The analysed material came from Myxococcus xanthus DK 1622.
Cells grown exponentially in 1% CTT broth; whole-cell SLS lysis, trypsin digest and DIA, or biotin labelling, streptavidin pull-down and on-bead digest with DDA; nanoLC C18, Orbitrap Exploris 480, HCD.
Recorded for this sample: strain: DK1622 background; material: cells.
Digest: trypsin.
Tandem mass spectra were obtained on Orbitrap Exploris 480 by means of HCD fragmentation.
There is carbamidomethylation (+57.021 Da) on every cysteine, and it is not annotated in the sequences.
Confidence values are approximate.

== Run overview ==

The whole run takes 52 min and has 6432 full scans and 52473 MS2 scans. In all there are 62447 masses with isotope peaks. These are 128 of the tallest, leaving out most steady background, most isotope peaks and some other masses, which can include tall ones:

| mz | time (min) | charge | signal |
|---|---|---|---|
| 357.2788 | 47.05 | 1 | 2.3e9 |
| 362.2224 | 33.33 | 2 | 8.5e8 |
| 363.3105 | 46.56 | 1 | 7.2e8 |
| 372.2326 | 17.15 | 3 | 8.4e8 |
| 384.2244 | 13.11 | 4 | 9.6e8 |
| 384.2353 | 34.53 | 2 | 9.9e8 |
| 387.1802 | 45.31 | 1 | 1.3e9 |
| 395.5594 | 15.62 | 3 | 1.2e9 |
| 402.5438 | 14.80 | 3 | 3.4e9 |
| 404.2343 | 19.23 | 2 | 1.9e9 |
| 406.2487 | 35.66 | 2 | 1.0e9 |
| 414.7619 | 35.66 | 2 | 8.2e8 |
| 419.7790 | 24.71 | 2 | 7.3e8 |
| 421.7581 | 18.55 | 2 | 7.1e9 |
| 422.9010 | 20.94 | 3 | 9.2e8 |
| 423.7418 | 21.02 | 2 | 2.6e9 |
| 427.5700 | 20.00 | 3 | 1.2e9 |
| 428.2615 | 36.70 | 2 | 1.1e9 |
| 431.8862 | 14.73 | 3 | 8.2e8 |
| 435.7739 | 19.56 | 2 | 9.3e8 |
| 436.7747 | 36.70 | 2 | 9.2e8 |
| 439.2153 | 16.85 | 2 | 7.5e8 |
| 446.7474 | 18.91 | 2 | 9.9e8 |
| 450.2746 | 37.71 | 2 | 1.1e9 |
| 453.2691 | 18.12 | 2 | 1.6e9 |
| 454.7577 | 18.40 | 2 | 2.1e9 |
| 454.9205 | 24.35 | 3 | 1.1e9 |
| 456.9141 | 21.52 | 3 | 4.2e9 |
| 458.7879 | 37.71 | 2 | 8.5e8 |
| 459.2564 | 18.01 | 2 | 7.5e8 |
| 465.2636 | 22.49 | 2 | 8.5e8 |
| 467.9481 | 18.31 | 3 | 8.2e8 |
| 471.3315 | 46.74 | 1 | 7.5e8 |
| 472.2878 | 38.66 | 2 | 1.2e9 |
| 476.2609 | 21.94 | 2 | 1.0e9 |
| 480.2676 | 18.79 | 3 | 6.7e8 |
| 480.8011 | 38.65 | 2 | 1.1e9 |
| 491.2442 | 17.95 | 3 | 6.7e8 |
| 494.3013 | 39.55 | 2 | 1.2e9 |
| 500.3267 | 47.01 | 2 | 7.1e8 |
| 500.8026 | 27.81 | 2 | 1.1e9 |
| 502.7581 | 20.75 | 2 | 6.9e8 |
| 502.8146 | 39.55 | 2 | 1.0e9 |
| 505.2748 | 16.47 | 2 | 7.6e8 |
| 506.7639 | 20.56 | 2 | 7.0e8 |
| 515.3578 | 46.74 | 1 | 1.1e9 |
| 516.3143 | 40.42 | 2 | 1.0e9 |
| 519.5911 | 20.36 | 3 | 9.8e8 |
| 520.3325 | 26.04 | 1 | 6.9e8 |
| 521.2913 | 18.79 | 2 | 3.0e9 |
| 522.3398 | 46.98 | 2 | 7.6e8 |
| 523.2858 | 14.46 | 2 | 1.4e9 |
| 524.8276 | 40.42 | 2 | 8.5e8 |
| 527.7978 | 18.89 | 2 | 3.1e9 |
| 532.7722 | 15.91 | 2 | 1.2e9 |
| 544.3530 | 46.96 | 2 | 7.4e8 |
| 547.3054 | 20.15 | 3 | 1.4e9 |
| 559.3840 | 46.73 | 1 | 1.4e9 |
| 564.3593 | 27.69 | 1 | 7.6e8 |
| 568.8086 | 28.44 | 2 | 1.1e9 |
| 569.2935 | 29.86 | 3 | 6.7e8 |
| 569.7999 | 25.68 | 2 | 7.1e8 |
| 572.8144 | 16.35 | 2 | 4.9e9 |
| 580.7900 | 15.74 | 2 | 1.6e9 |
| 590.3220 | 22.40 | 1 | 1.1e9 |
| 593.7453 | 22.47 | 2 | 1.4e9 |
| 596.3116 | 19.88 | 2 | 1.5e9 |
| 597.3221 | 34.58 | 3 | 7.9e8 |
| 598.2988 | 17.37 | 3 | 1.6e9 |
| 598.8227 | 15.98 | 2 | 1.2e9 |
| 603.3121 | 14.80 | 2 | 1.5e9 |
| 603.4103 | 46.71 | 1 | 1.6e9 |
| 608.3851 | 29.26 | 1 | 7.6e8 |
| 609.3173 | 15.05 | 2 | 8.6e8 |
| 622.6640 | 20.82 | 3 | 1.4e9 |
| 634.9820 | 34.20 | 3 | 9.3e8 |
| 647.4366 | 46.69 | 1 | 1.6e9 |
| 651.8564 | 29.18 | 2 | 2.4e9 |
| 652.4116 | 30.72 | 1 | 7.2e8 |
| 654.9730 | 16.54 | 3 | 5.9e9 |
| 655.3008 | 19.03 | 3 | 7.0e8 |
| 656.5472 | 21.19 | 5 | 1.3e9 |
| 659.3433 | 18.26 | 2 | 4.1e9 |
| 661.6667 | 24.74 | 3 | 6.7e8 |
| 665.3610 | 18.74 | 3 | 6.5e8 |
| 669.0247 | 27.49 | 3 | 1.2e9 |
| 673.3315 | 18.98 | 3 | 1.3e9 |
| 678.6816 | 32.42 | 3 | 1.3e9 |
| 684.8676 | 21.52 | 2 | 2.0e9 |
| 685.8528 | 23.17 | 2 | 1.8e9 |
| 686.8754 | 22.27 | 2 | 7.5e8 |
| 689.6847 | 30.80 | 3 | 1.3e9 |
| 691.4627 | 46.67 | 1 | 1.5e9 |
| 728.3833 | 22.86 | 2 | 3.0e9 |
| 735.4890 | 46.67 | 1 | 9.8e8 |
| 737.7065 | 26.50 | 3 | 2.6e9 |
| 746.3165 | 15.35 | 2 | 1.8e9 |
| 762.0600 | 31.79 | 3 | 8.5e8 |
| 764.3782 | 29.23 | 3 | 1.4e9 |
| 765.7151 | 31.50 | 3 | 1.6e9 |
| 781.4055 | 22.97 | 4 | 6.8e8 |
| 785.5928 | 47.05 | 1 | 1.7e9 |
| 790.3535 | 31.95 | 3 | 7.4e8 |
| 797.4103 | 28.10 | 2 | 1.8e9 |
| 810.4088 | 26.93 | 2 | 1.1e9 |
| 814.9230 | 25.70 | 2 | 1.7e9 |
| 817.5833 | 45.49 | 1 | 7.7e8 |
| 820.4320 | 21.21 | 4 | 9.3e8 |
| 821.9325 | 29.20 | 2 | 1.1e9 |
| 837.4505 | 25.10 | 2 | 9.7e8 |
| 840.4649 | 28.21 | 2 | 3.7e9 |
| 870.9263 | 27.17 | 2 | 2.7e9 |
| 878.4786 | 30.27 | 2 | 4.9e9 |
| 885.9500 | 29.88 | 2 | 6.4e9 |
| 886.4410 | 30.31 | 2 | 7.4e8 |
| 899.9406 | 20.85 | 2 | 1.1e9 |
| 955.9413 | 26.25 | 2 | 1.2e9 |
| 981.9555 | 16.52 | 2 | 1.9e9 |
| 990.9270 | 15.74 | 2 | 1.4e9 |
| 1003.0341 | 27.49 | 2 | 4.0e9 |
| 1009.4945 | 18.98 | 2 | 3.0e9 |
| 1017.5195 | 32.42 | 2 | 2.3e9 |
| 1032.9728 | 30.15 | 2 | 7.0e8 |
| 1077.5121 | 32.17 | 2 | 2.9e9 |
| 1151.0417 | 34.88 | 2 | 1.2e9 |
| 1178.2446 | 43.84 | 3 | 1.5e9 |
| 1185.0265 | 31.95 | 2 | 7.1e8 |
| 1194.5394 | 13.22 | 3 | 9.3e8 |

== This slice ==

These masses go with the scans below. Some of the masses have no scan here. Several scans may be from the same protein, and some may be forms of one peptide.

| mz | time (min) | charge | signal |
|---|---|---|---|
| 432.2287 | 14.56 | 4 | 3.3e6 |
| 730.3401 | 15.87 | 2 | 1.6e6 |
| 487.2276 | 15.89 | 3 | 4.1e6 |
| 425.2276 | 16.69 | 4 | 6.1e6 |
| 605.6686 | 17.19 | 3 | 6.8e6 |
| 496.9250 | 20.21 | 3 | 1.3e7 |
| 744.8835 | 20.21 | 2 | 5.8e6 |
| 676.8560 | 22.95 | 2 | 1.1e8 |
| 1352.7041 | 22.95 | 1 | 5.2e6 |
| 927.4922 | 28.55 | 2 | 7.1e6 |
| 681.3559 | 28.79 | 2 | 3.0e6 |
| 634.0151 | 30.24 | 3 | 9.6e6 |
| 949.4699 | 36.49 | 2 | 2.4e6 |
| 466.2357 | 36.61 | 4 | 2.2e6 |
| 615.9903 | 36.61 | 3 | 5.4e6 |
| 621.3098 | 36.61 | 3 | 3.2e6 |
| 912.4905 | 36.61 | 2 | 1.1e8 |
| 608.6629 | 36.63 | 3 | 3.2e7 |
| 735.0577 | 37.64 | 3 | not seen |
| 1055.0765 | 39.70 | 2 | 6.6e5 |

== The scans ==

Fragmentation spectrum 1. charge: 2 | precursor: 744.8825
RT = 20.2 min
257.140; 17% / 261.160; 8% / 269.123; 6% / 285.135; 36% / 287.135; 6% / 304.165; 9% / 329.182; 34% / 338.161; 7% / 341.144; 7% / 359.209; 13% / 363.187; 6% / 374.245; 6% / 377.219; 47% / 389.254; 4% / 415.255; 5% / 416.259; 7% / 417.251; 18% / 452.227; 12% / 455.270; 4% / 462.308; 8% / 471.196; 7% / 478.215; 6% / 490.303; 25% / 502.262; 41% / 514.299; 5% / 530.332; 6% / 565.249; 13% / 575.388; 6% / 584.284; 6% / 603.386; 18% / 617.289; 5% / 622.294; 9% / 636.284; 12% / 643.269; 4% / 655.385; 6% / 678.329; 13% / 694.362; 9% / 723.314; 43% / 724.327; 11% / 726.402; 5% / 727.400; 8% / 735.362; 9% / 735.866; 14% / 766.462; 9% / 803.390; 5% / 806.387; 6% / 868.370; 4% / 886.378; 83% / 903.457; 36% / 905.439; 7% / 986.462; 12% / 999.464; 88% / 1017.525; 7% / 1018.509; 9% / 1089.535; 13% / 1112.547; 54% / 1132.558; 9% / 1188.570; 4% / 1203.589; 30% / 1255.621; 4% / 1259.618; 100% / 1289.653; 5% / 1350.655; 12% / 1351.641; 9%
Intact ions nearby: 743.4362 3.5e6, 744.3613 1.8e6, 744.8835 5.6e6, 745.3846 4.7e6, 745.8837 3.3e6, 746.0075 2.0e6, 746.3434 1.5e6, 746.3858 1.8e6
Peak identities: y11 (1259.62), y9 (999.46), y8 (886.38), y10 (1112.55), b3 (377.22), y7 (723.31), b4 (490.30), b5 (603.39), b3-H2O (359.21), y5 (565.25), y6 (636.28), y12 2+ (694.36), int. FI (261.16), a4 (462.31), y3 (363.19), y4 (478.22), a5 (575.39), int. FIL (374.25), y8-H2O (868.37), b11 (1255.62), int. KFI (389.25)
Likeliest peptide: TKFILYSASDESK (prob. 0.99)

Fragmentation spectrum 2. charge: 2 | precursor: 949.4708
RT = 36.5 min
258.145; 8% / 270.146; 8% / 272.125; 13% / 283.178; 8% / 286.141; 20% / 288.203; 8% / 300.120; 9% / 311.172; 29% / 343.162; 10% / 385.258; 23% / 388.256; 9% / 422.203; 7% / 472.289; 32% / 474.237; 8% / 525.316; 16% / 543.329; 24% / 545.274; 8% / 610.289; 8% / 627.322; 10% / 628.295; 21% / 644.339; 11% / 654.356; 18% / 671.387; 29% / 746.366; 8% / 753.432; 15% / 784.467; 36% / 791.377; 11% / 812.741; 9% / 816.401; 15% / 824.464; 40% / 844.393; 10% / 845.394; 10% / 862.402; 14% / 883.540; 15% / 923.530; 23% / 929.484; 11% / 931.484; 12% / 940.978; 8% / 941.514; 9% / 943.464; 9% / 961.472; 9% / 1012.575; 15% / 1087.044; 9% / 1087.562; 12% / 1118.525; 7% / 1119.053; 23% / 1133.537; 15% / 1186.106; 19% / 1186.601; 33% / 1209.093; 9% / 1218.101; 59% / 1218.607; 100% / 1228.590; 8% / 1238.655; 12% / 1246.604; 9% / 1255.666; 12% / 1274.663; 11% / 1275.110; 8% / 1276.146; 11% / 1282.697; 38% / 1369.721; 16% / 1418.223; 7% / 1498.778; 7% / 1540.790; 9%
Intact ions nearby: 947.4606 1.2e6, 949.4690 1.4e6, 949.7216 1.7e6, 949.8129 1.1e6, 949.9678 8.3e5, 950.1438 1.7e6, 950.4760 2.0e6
Peak identities: none made
Likeliest peptide: no reliable match
Part of the spectrum fits: MLVEDLGSTNGTFLNDQEVLQASPLR/3 at m/z 949.81, with y2 (288.20), y3 (385.26), y4 (472.29), y5 (543.33), y6 (671.39), y7 (784.47), y8 (883.54), y9 (1012.58), y11 (1255.67)

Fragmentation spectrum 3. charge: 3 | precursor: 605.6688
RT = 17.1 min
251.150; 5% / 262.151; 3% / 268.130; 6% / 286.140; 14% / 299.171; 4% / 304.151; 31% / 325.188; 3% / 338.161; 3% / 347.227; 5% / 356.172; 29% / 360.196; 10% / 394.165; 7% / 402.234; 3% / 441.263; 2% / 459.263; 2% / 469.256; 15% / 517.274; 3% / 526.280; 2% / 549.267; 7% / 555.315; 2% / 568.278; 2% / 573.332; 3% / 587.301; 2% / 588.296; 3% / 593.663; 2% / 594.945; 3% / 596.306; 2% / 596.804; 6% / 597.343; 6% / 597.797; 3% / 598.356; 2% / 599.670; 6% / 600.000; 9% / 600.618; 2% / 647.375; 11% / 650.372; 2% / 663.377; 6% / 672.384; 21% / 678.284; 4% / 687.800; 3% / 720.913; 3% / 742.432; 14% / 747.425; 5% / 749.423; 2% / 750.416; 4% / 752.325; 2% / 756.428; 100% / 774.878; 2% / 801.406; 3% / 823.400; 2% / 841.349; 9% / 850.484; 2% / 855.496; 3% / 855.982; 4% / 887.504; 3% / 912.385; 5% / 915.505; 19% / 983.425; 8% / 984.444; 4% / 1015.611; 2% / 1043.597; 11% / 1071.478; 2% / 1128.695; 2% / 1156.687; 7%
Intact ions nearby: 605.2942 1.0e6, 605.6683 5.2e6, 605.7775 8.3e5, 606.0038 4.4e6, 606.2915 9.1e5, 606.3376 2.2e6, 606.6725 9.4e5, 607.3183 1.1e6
Peak identities: b14 2+ (756.43), y3 (304.15), b3 (356.17), b12 2+ (672.38), b4 (469.26), y3-H2O (286.14), prec-H2O 3+ isotope (600.00), b12-H2O 2+ (663.38), prec-H2O 3+ (599.67), b14-H2O 2+ (747.43), int. HL (251.15), b3-H2O (338.16), b10 2+ (573.33), b13 2+ (720.91), a4 (441.26)
Likeliest peptide: AFHLKPRPPTPTPAPTS (prob. 0.90)

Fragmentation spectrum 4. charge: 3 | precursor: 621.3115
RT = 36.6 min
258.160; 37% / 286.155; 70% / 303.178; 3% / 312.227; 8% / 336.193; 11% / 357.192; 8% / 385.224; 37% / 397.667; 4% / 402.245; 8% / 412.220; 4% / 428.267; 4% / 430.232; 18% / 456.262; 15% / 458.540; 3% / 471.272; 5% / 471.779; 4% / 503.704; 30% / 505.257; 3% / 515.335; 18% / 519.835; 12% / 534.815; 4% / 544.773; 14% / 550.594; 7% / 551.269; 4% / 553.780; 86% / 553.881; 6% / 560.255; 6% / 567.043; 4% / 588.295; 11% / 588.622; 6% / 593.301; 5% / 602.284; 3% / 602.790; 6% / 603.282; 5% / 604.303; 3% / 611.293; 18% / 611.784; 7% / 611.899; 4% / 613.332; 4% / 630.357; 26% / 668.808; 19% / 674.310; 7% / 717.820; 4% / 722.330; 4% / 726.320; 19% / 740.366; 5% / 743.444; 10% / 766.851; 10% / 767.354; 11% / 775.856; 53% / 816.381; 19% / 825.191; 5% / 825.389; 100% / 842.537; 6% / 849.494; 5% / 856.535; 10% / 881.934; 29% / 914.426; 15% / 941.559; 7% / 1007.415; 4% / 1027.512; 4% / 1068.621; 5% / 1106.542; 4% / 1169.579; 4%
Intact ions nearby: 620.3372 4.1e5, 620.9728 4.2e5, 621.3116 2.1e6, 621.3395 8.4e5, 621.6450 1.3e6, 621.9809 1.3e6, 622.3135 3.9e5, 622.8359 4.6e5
Peak identities: y14 2+ (825.39), y9 2+ (553.78), y2-NH3 (286.16), y13 2+ (775.86), y3-NH3 (385.22), y15 2+ (881.93), y5 (630.36), y12 2+ (726.32), y14-H2O 2+ (816.38), y11 2+ (668.81), y10 2+ (611.29), y4 (515.34), y9-H2O 2+ (544.77), y15 3+ (588.30), y13-H2O 2+ isotope (767.35), y7 (856.54), y6 (743.44), y13-H2O 2+ (766.85), b3 (312.23), y3 (402.25), y14 3+ (550.59), y5-NH3 (613.33), y9 (1106.54), y2 (303.18), y8 2+ (505.26), y10-H2O 2+ (602.28)
Likeliest peptide: VLVVDDDPDLLDLVQR and a calcium ion in place of two protons (+37.947 Da), position not fixed by the fragments (prob. 0.90)

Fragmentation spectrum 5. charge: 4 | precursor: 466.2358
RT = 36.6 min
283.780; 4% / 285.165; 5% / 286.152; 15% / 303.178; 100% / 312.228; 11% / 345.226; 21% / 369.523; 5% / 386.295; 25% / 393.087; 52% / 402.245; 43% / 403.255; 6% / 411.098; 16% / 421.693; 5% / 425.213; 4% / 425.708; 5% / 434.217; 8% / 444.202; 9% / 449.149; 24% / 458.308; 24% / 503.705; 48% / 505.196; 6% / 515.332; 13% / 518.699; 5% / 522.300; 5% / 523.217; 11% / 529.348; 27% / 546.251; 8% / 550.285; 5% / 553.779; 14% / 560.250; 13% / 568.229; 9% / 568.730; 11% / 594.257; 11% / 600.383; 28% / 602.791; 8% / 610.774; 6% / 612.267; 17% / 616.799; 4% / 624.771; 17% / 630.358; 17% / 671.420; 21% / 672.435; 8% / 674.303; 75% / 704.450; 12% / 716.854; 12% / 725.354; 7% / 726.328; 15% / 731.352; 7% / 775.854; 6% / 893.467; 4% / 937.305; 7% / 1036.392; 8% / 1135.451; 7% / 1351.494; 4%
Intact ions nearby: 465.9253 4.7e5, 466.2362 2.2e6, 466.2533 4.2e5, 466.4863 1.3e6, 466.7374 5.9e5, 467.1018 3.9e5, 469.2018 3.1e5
Peak identities: y2 (303.18), y3 (402.25), y5 (630.36), y2-NH3 (286.15), y9 2+ (553.78), y4 (515.33), b3 (312.23), y13 2+ (775.85), y2-H2O (285.17)
Likeliest peptide: VLVVDDDPDLLDLVQR, carrying a calcium ion in place of two protons (+37.947 Da) at an undetermined site (prob. 0.40)

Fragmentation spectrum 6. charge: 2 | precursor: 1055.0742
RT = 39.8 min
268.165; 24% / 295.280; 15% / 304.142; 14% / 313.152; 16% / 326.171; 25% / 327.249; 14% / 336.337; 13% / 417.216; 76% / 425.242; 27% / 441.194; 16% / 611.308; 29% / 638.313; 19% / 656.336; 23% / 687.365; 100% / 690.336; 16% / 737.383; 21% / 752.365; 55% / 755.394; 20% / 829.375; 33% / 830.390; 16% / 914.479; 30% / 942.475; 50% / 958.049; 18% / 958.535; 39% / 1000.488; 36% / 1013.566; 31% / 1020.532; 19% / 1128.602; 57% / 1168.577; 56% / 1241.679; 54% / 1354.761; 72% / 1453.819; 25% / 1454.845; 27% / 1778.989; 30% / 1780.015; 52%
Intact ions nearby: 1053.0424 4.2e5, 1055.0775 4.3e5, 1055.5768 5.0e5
Peak identities: y7 (687.37), y13 (1354.76), y11 (1128.60), y12 (1241.68), y10 (1013.57), y17 (1778.99), y9 (914.48), int. PDLV (425.24), int. PDL (326.17), y14 (1453.82), b6 (656.34), b7-H2O (737.38), b7 (755.39), b6-H2O (638.31), b3-H2O (313.15)
Likeliest peptide: TTQPDLVLLDVNIPALSGDK (prob. 0.90)

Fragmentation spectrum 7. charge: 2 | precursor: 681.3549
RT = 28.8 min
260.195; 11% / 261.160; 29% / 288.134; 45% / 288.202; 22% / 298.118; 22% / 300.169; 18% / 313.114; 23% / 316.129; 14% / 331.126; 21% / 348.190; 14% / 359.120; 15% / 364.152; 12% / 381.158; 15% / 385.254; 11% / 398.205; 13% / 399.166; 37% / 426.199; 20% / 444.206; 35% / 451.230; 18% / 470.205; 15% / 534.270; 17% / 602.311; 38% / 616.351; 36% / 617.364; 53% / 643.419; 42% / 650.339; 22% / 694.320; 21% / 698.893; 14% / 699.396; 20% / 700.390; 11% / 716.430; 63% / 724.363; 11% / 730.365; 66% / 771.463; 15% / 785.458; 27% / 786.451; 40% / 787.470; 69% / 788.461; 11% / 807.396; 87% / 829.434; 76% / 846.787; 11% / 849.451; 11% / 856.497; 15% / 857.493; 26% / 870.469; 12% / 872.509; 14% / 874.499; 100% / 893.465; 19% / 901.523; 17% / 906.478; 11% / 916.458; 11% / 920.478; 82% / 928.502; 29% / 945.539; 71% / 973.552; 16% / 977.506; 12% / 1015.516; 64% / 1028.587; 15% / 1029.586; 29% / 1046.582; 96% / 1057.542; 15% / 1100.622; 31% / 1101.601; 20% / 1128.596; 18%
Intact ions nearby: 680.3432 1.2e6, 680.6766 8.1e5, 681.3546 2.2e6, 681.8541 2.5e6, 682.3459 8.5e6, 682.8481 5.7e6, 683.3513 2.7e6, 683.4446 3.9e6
Peak identities: y8 (874.50), y10 (1046.58), y9 (945.54), y7 (787.47), y6 (716.43), y5 (617.36), a2 (288.13), b3-H2O (399.17), y9-NH3 (928.50), b2-H2O (298.12), y2 (288.20), y6-NH3 (699.40), b4-H2O (470.21), y10-H2O (1028.59), y8-H2O (856.50), b2 (316.13)
Likeliest peptide: EWTASAVSLELR (prob. 0.99)
Probably co-isolated: ESNIILQDFER/2 at m/z 682.35, with b3 (331.13), b4 (444.21), y3 (451.23), y5 (694.32), y6 (807.40), y7 (920.48)

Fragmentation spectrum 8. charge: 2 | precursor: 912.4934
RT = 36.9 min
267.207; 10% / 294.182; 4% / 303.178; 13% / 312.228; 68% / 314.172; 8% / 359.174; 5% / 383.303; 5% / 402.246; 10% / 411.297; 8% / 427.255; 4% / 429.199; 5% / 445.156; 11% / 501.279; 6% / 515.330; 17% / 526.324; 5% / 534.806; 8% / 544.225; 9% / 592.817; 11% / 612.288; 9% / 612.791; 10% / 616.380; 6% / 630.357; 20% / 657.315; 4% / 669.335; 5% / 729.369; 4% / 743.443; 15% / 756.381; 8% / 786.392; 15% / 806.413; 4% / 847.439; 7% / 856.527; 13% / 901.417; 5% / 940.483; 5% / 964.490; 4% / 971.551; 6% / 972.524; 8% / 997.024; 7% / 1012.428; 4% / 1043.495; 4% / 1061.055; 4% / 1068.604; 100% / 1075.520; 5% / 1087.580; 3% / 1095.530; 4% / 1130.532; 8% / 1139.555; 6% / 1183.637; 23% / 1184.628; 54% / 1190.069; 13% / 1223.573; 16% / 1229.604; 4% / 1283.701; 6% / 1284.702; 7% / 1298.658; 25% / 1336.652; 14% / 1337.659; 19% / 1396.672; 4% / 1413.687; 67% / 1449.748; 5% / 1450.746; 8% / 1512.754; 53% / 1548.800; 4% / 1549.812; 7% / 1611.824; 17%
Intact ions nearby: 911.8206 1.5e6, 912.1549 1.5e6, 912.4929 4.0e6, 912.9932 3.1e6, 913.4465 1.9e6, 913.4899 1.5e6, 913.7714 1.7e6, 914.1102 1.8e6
Against scan 4, this peptide measures about 37.94 Da lighter. Shared peaks include that scan's b3, y2, y3, y4, y5, y6 and y7. Shifted by that mass, divided by the ion's charge: that scan's y9 to 1068.60, y9 2+ to 534.81, y14 2+ to 806.41.
Peak identities: y9 (1068.60), b3 (312.23), y12 (1413.69), y13 (1512.75), y11 (1298.66), y10 (1183.64), y5 (630.36), y14 (1611.82), y4 (515.33), y6 (743.44), y2 (303.18), y7 (856.53), int. VDDD (445.16), y3 (402.25), b7 (756.38), b4 (411.30), int. VVD (314.17), y9 2+ (534.81), y8 (971.55), a4 (383.30), int. VVDD (429.20), b5 (526.32), int. LVVD (427.26), y14 2+ (806.41), y12-NH3 (1396.67)
Likeliest peptide: VLVVDDDPDLLDLVQR (prob. 0.99)
Probably co-isolated: VIIDEANHAMELIVPDDQLSLAIGR/3 at m/z 911.48, with y6 (616.38), y10 (1087.58), y11 (1184.63), b11 (1223.57), y12 (1283.70), b12 (1336.65), b13 (1449.75), b14 (1548.80)

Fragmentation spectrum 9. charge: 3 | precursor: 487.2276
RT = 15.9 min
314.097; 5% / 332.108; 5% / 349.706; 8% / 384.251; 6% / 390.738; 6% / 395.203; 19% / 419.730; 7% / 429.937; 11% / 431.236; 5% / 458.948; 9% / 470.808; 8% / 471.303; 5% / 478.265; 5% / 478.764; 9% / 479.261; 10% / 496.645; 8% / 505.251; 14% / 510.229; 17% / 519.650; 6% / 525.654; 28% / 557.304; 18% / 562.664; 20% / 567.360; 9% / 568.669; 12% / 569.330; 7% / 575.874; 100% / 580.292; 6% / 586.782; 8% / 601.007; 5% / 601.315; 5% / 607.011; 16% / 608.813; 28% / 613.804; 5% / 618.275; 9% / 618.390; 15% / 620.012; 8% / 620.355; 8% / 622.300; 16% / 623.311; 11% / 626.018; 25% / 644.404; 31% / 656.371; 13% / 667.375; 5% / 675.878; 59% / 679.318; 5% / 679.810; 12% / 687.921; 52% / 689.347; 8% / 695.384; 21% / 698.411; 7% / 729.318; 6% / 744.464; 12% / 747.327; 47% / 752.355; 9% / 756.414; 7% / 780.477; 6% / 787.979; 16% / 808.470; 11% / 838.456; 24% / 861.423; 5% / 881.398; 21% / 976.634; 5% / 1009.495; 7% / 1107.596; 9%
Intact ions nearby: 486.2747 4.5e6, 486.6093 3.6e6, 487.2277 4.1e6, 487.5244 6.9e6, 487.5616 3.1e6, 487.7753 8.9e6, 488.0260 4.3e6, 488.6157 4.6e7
Peak identities: y7 (881.40), y3 (395.20), y4 (510.23), y10 2+ (622.30), y8 2+ (505.25), y11 2+ (679.81), y5 (623.31), y6 (752.36), y9 2+ (586.78), y8 (1009.50)
Likeliest peptide: TDAYKEELDGYR (prob. 0.90)

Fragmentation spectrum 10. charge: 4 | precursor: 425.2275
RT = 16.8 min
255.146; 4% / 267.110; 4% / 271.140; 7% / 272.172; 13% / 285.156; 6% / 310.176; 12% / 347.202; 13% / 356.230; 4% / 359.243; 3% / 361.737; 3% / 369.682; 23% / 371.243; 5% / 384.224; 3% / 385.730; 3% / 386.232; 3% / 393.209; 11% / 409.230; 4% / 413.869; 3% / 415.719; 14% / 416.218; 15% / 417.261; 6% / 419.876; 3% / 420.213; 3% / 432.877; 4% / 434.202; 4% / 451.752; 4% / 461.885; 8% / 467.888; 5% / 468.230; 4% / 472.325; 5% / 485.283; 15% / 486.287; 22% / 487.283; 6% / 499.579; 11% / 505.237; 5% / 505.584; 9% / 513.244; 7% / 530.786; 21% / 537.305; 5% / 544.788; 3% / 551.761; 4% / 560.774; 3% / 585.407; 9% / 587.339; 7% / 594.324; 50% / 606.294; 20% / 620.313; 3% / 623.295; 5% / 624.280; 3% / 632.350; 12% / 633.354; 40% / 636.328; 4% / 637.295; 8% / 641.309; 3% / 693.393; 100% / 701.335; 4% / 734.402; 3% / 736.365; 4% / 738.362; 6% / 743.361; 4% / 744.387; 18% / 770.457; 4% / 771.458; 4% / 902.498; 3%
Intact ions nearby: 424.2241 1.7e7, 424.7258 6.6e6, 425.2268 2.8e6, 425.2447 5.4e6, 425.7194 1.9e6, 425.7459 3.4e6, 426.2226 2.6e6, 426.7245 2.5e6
Peak identities: none made
Likeliest peptide: no confident match

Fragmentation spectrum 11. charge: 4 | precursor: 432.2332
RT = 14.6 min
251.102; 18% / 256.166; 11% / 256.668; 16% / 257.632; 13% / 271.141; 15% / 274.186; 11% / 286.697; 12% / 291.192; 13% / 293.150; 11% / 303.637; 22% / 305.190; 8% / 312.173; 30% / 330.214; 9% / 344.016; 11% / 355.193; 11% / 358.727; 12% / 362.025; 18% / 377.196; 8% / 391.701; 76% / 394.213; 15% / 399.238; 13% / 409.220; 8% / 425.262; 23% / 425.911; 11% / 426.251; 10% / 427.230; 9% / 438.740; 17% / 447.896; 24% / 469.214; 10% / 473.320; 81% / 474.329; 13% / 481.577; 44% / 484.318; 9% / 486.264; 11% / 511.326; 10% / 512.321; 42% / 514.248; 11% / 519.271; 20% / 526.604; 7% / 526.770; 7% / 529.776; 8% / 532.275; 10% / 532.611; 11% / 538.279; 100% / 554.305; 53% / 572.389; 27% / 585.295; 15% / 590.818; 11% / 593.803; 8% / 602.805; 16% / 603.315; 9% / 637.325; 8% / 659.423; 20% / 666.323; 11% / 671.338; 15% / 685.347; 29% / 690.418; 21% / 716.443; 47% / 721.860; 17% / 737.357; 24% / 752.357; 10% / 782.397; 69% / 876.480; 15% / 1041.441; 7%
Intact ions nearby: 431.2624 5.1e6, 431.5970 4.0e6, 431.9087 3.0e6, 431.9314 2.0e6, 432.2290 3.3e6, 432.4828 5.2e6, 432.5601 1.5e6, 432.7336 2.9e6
Peak identities: none made
Likeliest peptide: unassigned
Part of the spectrum fits: LKGGGVPMEIHR/3 at m/z 431.91, with y3 (425.26), b6 (512.32), y4 (554.31), y5 (685.35), y6 (782.40)

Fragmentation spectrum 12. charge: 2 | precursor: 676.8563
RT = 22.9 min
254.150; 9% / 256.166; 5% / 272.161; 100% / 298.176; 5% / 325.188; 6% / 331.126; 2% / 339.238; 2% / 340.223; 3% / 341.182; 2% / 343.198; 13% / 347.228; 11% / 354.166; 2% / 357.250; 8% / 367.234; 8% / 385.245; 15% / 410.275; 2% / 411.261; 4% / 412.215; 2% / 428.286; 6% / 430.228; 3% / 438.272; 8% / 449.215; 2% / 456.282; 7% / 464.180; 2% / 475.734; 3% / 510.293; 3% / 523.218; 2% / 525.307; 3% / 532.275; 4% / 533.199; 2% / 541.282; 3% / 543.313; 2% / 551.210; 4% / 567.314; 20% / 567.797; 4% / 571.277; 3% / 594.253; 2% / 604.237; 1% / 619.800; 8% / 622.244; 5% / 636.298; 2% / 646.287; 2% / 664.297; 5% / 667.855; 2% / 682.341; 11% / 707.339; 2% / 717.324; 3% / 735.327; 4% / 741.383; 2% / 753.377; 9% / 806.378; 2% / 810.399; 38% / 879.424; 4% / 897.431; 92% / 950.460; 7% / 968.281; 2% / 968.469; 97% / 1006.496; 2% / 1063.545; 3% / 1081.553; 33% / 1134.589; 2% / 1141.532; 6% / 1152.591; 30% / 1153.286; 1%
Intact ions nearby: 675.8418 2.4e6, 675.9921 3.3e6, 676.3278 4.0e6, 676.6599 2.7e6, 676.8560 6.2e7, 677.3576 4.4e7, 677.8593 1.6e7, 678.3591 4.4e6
Peak identities: b3 (272.16), y10 (968.47), y9 (897.43), y8 (810.40), y11 (1081.55), y12 (1152.59), y5 (567.31), b4 (385.25), int. ALAS (343.20), y3 (347.23), y6 (682.34), y7 (753.38), b3-H2O (254.15), a4 (357.25), b5-H2O (438.27), b4-H2O (367.23), y10-H2O (950.46), b5 (456.28), a5 (428.29), int. ALA (256.17), y11-H2O 2+ (532.28), y12-H2O 2+ (567.80), y9-H2O (879.42), y10-H2O 2+ (475.73), y4 (510.29), y11-H2O (1063.55), y11 2+ (541.28), b6-H2O (525.31), y9 2+ (449.22), int. SGAD (331.13), y12-H2O (1134.59), b6 (543.31), prec-H2O 2+ (667.86)
Likeliest peptide: SLALASGADGYISK (prob. 0.99)

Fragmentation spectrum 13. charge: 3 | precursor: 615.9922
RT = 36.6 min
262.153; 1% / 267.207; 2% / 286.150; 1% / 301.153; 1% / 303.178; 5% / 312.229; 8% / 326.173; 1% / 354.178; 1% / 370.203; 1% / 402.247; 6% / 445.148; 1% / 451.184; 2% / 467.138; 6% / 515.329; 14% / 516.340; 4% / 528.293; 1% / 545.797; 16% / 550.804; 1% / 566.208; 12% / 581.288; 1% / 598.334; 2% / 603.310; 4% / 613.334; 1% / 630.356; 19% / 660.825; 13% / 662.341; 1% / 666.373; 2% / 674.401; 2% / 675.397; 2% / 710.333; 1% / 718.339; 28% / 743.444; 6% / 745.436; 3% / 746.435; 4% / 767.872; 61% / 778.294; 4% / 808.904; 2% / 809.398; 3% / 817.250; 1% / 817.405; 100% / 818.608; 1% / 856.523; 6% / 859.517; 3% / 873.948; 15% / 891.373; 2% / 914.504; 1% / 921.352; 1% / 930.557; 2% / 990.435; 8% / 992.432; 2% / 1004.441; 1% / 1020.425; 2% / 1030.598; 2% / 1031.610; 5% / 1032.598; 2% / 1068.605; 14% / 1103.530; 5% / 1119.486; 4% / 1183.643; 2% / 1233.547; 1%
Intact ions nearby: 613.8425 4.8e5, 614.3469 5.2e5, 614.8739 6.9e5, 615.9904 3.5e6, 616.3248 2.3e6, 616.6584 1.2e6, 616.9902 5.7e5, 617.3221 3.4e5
Against scan 8, this peptide measures about 21.98 Da heavier. The peaks in common include that scan's b3, y2, y3, y4, y5, y6 and y7. Moved by the same mass, divided by the ion's charge: that scan's y9 2+ to 545.80, y14 2+ to 817.41.
Peak identities: y14 2+ (817.41), y13 2+ (767.87), y12 2+ (718.34), y5 (630.36), y9 2+ (545.80), y15 2+ (873.95), y4 (515.33), y11 2+ (660.83), b9 (990.44), b3 (312.23), y3 (402.25), y6 (743.44), y7 (856.52), b10 (1103.53), y2 (303.18), y10 2+ (603.31), y2-NH3 (286.15), y5-NH3 (613.33)
Likeliest peptide: VLVVDDDPDLLDLVQR with a sodium ion in place of a proton (+21.982 Da); the site is not settled (prob. 0.90)

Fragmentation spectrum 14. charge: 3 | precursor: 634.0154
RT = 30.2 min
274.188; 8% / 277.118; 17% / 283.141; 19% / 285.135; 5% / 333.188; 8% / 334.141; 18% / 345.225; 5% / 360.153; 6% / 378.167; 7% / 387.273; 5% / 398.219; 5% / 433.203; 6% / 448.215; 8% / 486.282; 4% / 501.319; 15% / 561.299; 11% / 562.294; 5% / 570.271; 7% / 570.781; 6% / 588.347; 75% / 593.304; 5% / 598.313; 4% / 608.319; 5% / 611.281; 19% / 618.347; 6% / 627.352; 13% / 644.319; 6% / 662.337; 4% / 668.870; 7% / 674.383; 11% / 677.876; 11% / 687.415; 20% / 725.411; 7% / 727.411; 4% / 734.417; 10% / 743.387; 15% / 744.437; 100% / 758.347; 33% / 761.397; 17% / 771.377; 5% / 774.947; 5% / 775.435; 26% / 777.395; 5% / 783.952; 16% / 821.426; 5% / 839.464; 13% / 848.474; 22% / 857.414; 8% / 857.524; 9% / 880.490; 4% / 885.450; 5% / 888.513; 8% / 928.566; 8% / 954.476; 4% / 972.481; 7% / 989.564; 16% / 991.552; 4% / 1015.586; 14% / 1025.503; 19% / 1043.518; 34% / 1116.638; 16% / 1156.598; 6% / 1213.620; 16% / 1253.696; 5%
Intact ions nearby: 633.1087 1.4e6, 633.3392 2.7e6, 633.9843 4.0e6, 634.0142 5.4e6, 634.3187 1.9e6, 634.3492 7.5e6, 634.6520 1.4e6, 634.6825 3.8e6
Peak identities: y7 (744.44), y5 (588.35), b10 (1043.52), y15-NH3 2+ (775.44), y16 2+ (848.47), y6 (687.42), b10-H2O (1025.50), b3 (334.14), int. FE (277.12), b12 (1213.62), y11 (1116.64), y15 2+ (783.95), y4 (501.32), y10 (1015.59), y16-H2O 2+ (839.46), y12 2+ (627.35), y13 2+ (677.88), y14 2+ (734.42), y8 (857.52), y9 (928.57), y2 (274.19), y14-H2O 2+ (725.41), b9 (972.48), y13-H2O 2+ (668.87), b4 (433.20), y12-H2O 2+ (618.35), b11 (1156.60), y3 (387.27), b8 (885.45), y12 (1253.70), y15-H2O 2+ (774.95), b9-H2O (954.48), y7-NH3 (727.41), b12-H2O 2+ (598.31)
Likeliest peptide: GFEVLTHTSALGVSNLVR (prob. 0.99)

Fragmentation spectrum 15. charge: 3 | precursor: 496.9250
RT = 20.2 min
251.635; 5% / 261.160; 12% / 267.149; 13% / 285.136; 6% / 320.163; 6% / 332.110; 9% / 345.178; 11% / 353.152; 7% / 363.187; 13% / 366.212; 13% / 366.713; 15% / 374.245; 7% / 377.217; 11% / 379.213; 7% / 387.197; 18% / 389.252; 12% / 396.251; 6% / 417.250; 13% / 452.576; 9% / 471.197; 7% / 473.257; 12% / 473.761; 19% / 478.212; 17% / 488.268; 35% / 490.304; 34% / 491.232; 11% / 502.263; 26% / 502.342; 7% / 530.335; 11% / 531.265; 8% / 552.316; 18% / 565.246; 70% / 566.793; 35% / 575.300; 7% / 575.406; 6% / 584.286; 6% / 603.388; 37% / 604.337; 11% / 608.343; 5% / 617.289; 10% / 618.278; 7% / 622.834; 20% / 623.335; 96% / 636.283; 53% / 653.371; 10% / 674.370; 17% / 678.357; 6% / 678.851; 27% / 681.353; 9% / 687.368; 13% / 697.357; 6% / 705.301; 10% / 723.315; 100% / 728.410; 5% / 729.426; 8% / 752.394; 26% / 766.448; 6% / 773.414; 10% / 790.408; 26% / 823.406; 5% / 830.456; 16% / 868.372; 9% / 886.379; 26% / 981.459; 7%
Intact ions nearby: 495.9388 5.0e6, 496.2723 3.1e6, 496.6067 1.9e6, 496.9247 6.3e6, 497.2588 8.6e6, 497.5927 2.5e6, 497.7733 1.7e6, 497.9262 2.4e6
Same neutral mass as scan 1, in a different charge state and at about the same time. Shared peaks include scan 1's b4, b5, y3, y4, y5, y6, y7 and y8.
Peak identities: y7 (723.32), y5 (565.25), y6 (636.28), b5 (603.39), b4 (490.30), y8 (886.38), y4 (478.21), y3 (363.19), int. KFI (389.25), y3-H2O (345.18), y9-H2O 2+ (491.23), b3 (377.22), y7-H2O (705.30), int. SDE (332.11), y8-H2O (868.37), int. FIL (374.25), int. KFIL (502.34), y6-H2O (618.28), y7-H2O 2+ (353.15), y9-H2O (981.46), b6 (766.45)
Likeliest peptide: TKFILYSASDESK (prob. 0.99)

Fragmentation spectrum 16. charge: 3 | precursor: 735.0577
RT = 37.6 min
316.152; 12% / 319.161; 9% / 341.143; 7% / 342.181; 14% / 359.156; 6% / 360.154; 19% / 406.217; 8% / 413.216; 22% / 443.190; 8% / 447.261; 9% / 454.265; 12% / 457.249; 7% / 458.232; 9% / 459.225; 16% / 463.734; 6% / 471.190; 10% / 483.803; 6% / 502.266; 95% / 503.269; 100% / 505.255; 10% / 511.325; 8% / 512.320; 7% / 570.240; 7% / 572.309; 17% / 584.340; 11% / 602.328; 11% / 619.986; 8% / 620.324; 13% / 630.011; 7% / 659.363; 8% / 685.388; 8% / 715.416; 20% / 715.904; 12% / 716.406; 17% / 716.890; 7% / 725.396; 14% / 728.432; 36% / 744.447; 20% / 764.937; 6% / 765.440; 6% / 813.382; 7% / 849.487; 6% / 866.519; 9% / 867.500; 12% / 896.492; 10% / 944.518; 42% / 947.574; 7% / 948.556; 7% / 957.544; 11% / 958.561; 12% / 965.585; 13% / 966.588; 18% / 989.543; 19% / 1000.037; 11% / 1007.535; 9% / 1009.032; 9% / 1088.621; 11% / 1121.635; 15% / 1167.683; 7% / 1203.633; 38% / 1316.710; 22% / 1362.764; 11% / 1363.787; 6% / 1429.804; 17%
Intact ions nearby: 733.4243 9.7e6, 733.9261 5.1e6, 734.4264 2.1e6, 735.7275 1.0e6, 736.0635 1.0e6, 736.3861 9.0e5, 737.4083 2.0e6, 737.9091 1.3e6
Peak identities: y17 2+ (944.52), y11 (1203.63), y7 (728.43), y12 (1316.71), y13 2+ (715.42), y9 (989.54), int. PDF (360.15), y13 (1429.80), int. PDFVL (572.31), int. PDFV (459.23), b3 (316.15), y11 2+ (602.33), y10 (1088.62), y18-H2O 2+ (1000.04), y18 2+ (1009.03), y3 (319.16), y4 (447.26), y17 3+ (630.01), y14 2+ isotope (765.44), y14 2+ (764.94)
Likeliest peptide: SVEPDFVLIDVNFPALKGDK (prob. 0.99)

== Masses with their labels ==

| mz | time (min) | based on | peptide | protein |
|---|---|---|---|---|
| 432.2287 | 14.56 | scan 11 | unlabelled | - |
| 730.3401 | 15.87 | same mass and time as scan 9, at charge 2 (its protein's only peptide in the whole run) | TDAYKEELDGYR | Thioredoxin domain protein (Q1D1X3) (rests on one peptide) |
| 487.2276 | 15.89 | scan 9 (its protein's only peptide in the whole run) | TDAYKEELDGYR | Thioredoxin domain protein (Q1D1X3) (rests on one peptide) |
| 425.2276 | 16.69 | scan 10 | unlabelled | - |
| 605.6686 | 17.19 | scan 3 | AFHLKPRPPTPTPAPTS | Response regulator (Q1DEC5) |
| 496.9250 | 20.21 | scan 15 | TKFILYSASDESK | Response regulator (Q1DEC5) |
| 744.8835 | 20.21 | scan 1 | TKFILYSASDESK | Response regulator (Q1DEC5) |
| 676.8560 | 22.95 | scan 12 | SLALASGADGYISK | Response regulator (Q1DEC5) |
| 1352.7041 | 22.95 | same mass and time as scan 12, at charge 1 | SLALASGADGYISK | Response regulator (Q1DEC5) |
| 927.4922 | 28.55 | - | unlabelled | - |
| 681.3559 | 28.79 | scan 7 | EWTASAVSLELR | Uncharacterized protein (Q1DED9) |
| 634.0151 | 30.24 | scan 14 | GFEVLTHTSALGVSNLVR | Response regulator (Q1DEC5) |
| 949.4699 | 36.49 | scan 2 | unlabelled | - |
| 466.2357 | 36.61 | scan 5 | VLVVDDDPDLLDLVQR, carrying a calcium ion in place of two protons (+37.947 Da) at an undetermined site (only a guess) | Response regulator (Q1DEC5), if the peptide is right |
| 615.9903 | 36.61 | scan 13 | VLVVDDDPDLLDLVQR with a sodium ion in place of a proton (+21.982 Da); the site is not settled | Response regulator (Q1DEC5) |
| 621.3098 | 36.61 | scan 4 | VLVVDDDPDLLDLVQR, carrying a calcium ion in place of two protons (+37.947 Da) at an undetermined site | Response regulator (Q1DEC5) |
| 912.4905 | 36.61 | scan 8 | VLVVDDDPDLLDLVQR | Response regulator (Q1DEC5) |
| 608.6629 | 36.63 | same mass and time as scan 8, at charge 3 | VLVVDDDPDLLDLVQR | Response regulator (Q1DEC5) |
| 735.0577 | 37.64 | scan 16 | SVEPDFVLIDVNFPALKGDK | Response regulator (Q1DEC5) |
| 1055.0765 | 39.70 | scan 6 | TTQPDLVLLDVNIPALSGDK | a variant or close relative of Response regulator (Q1DEC5) |

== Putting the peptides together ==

- Scans 1, 3, 4, 6, 8, 12, 13, 14, 15 and 16: 7 peptides of Response regulator (MXAN_0732, Q1DEC5) or of its close relatives. Scan 5 may belong here too.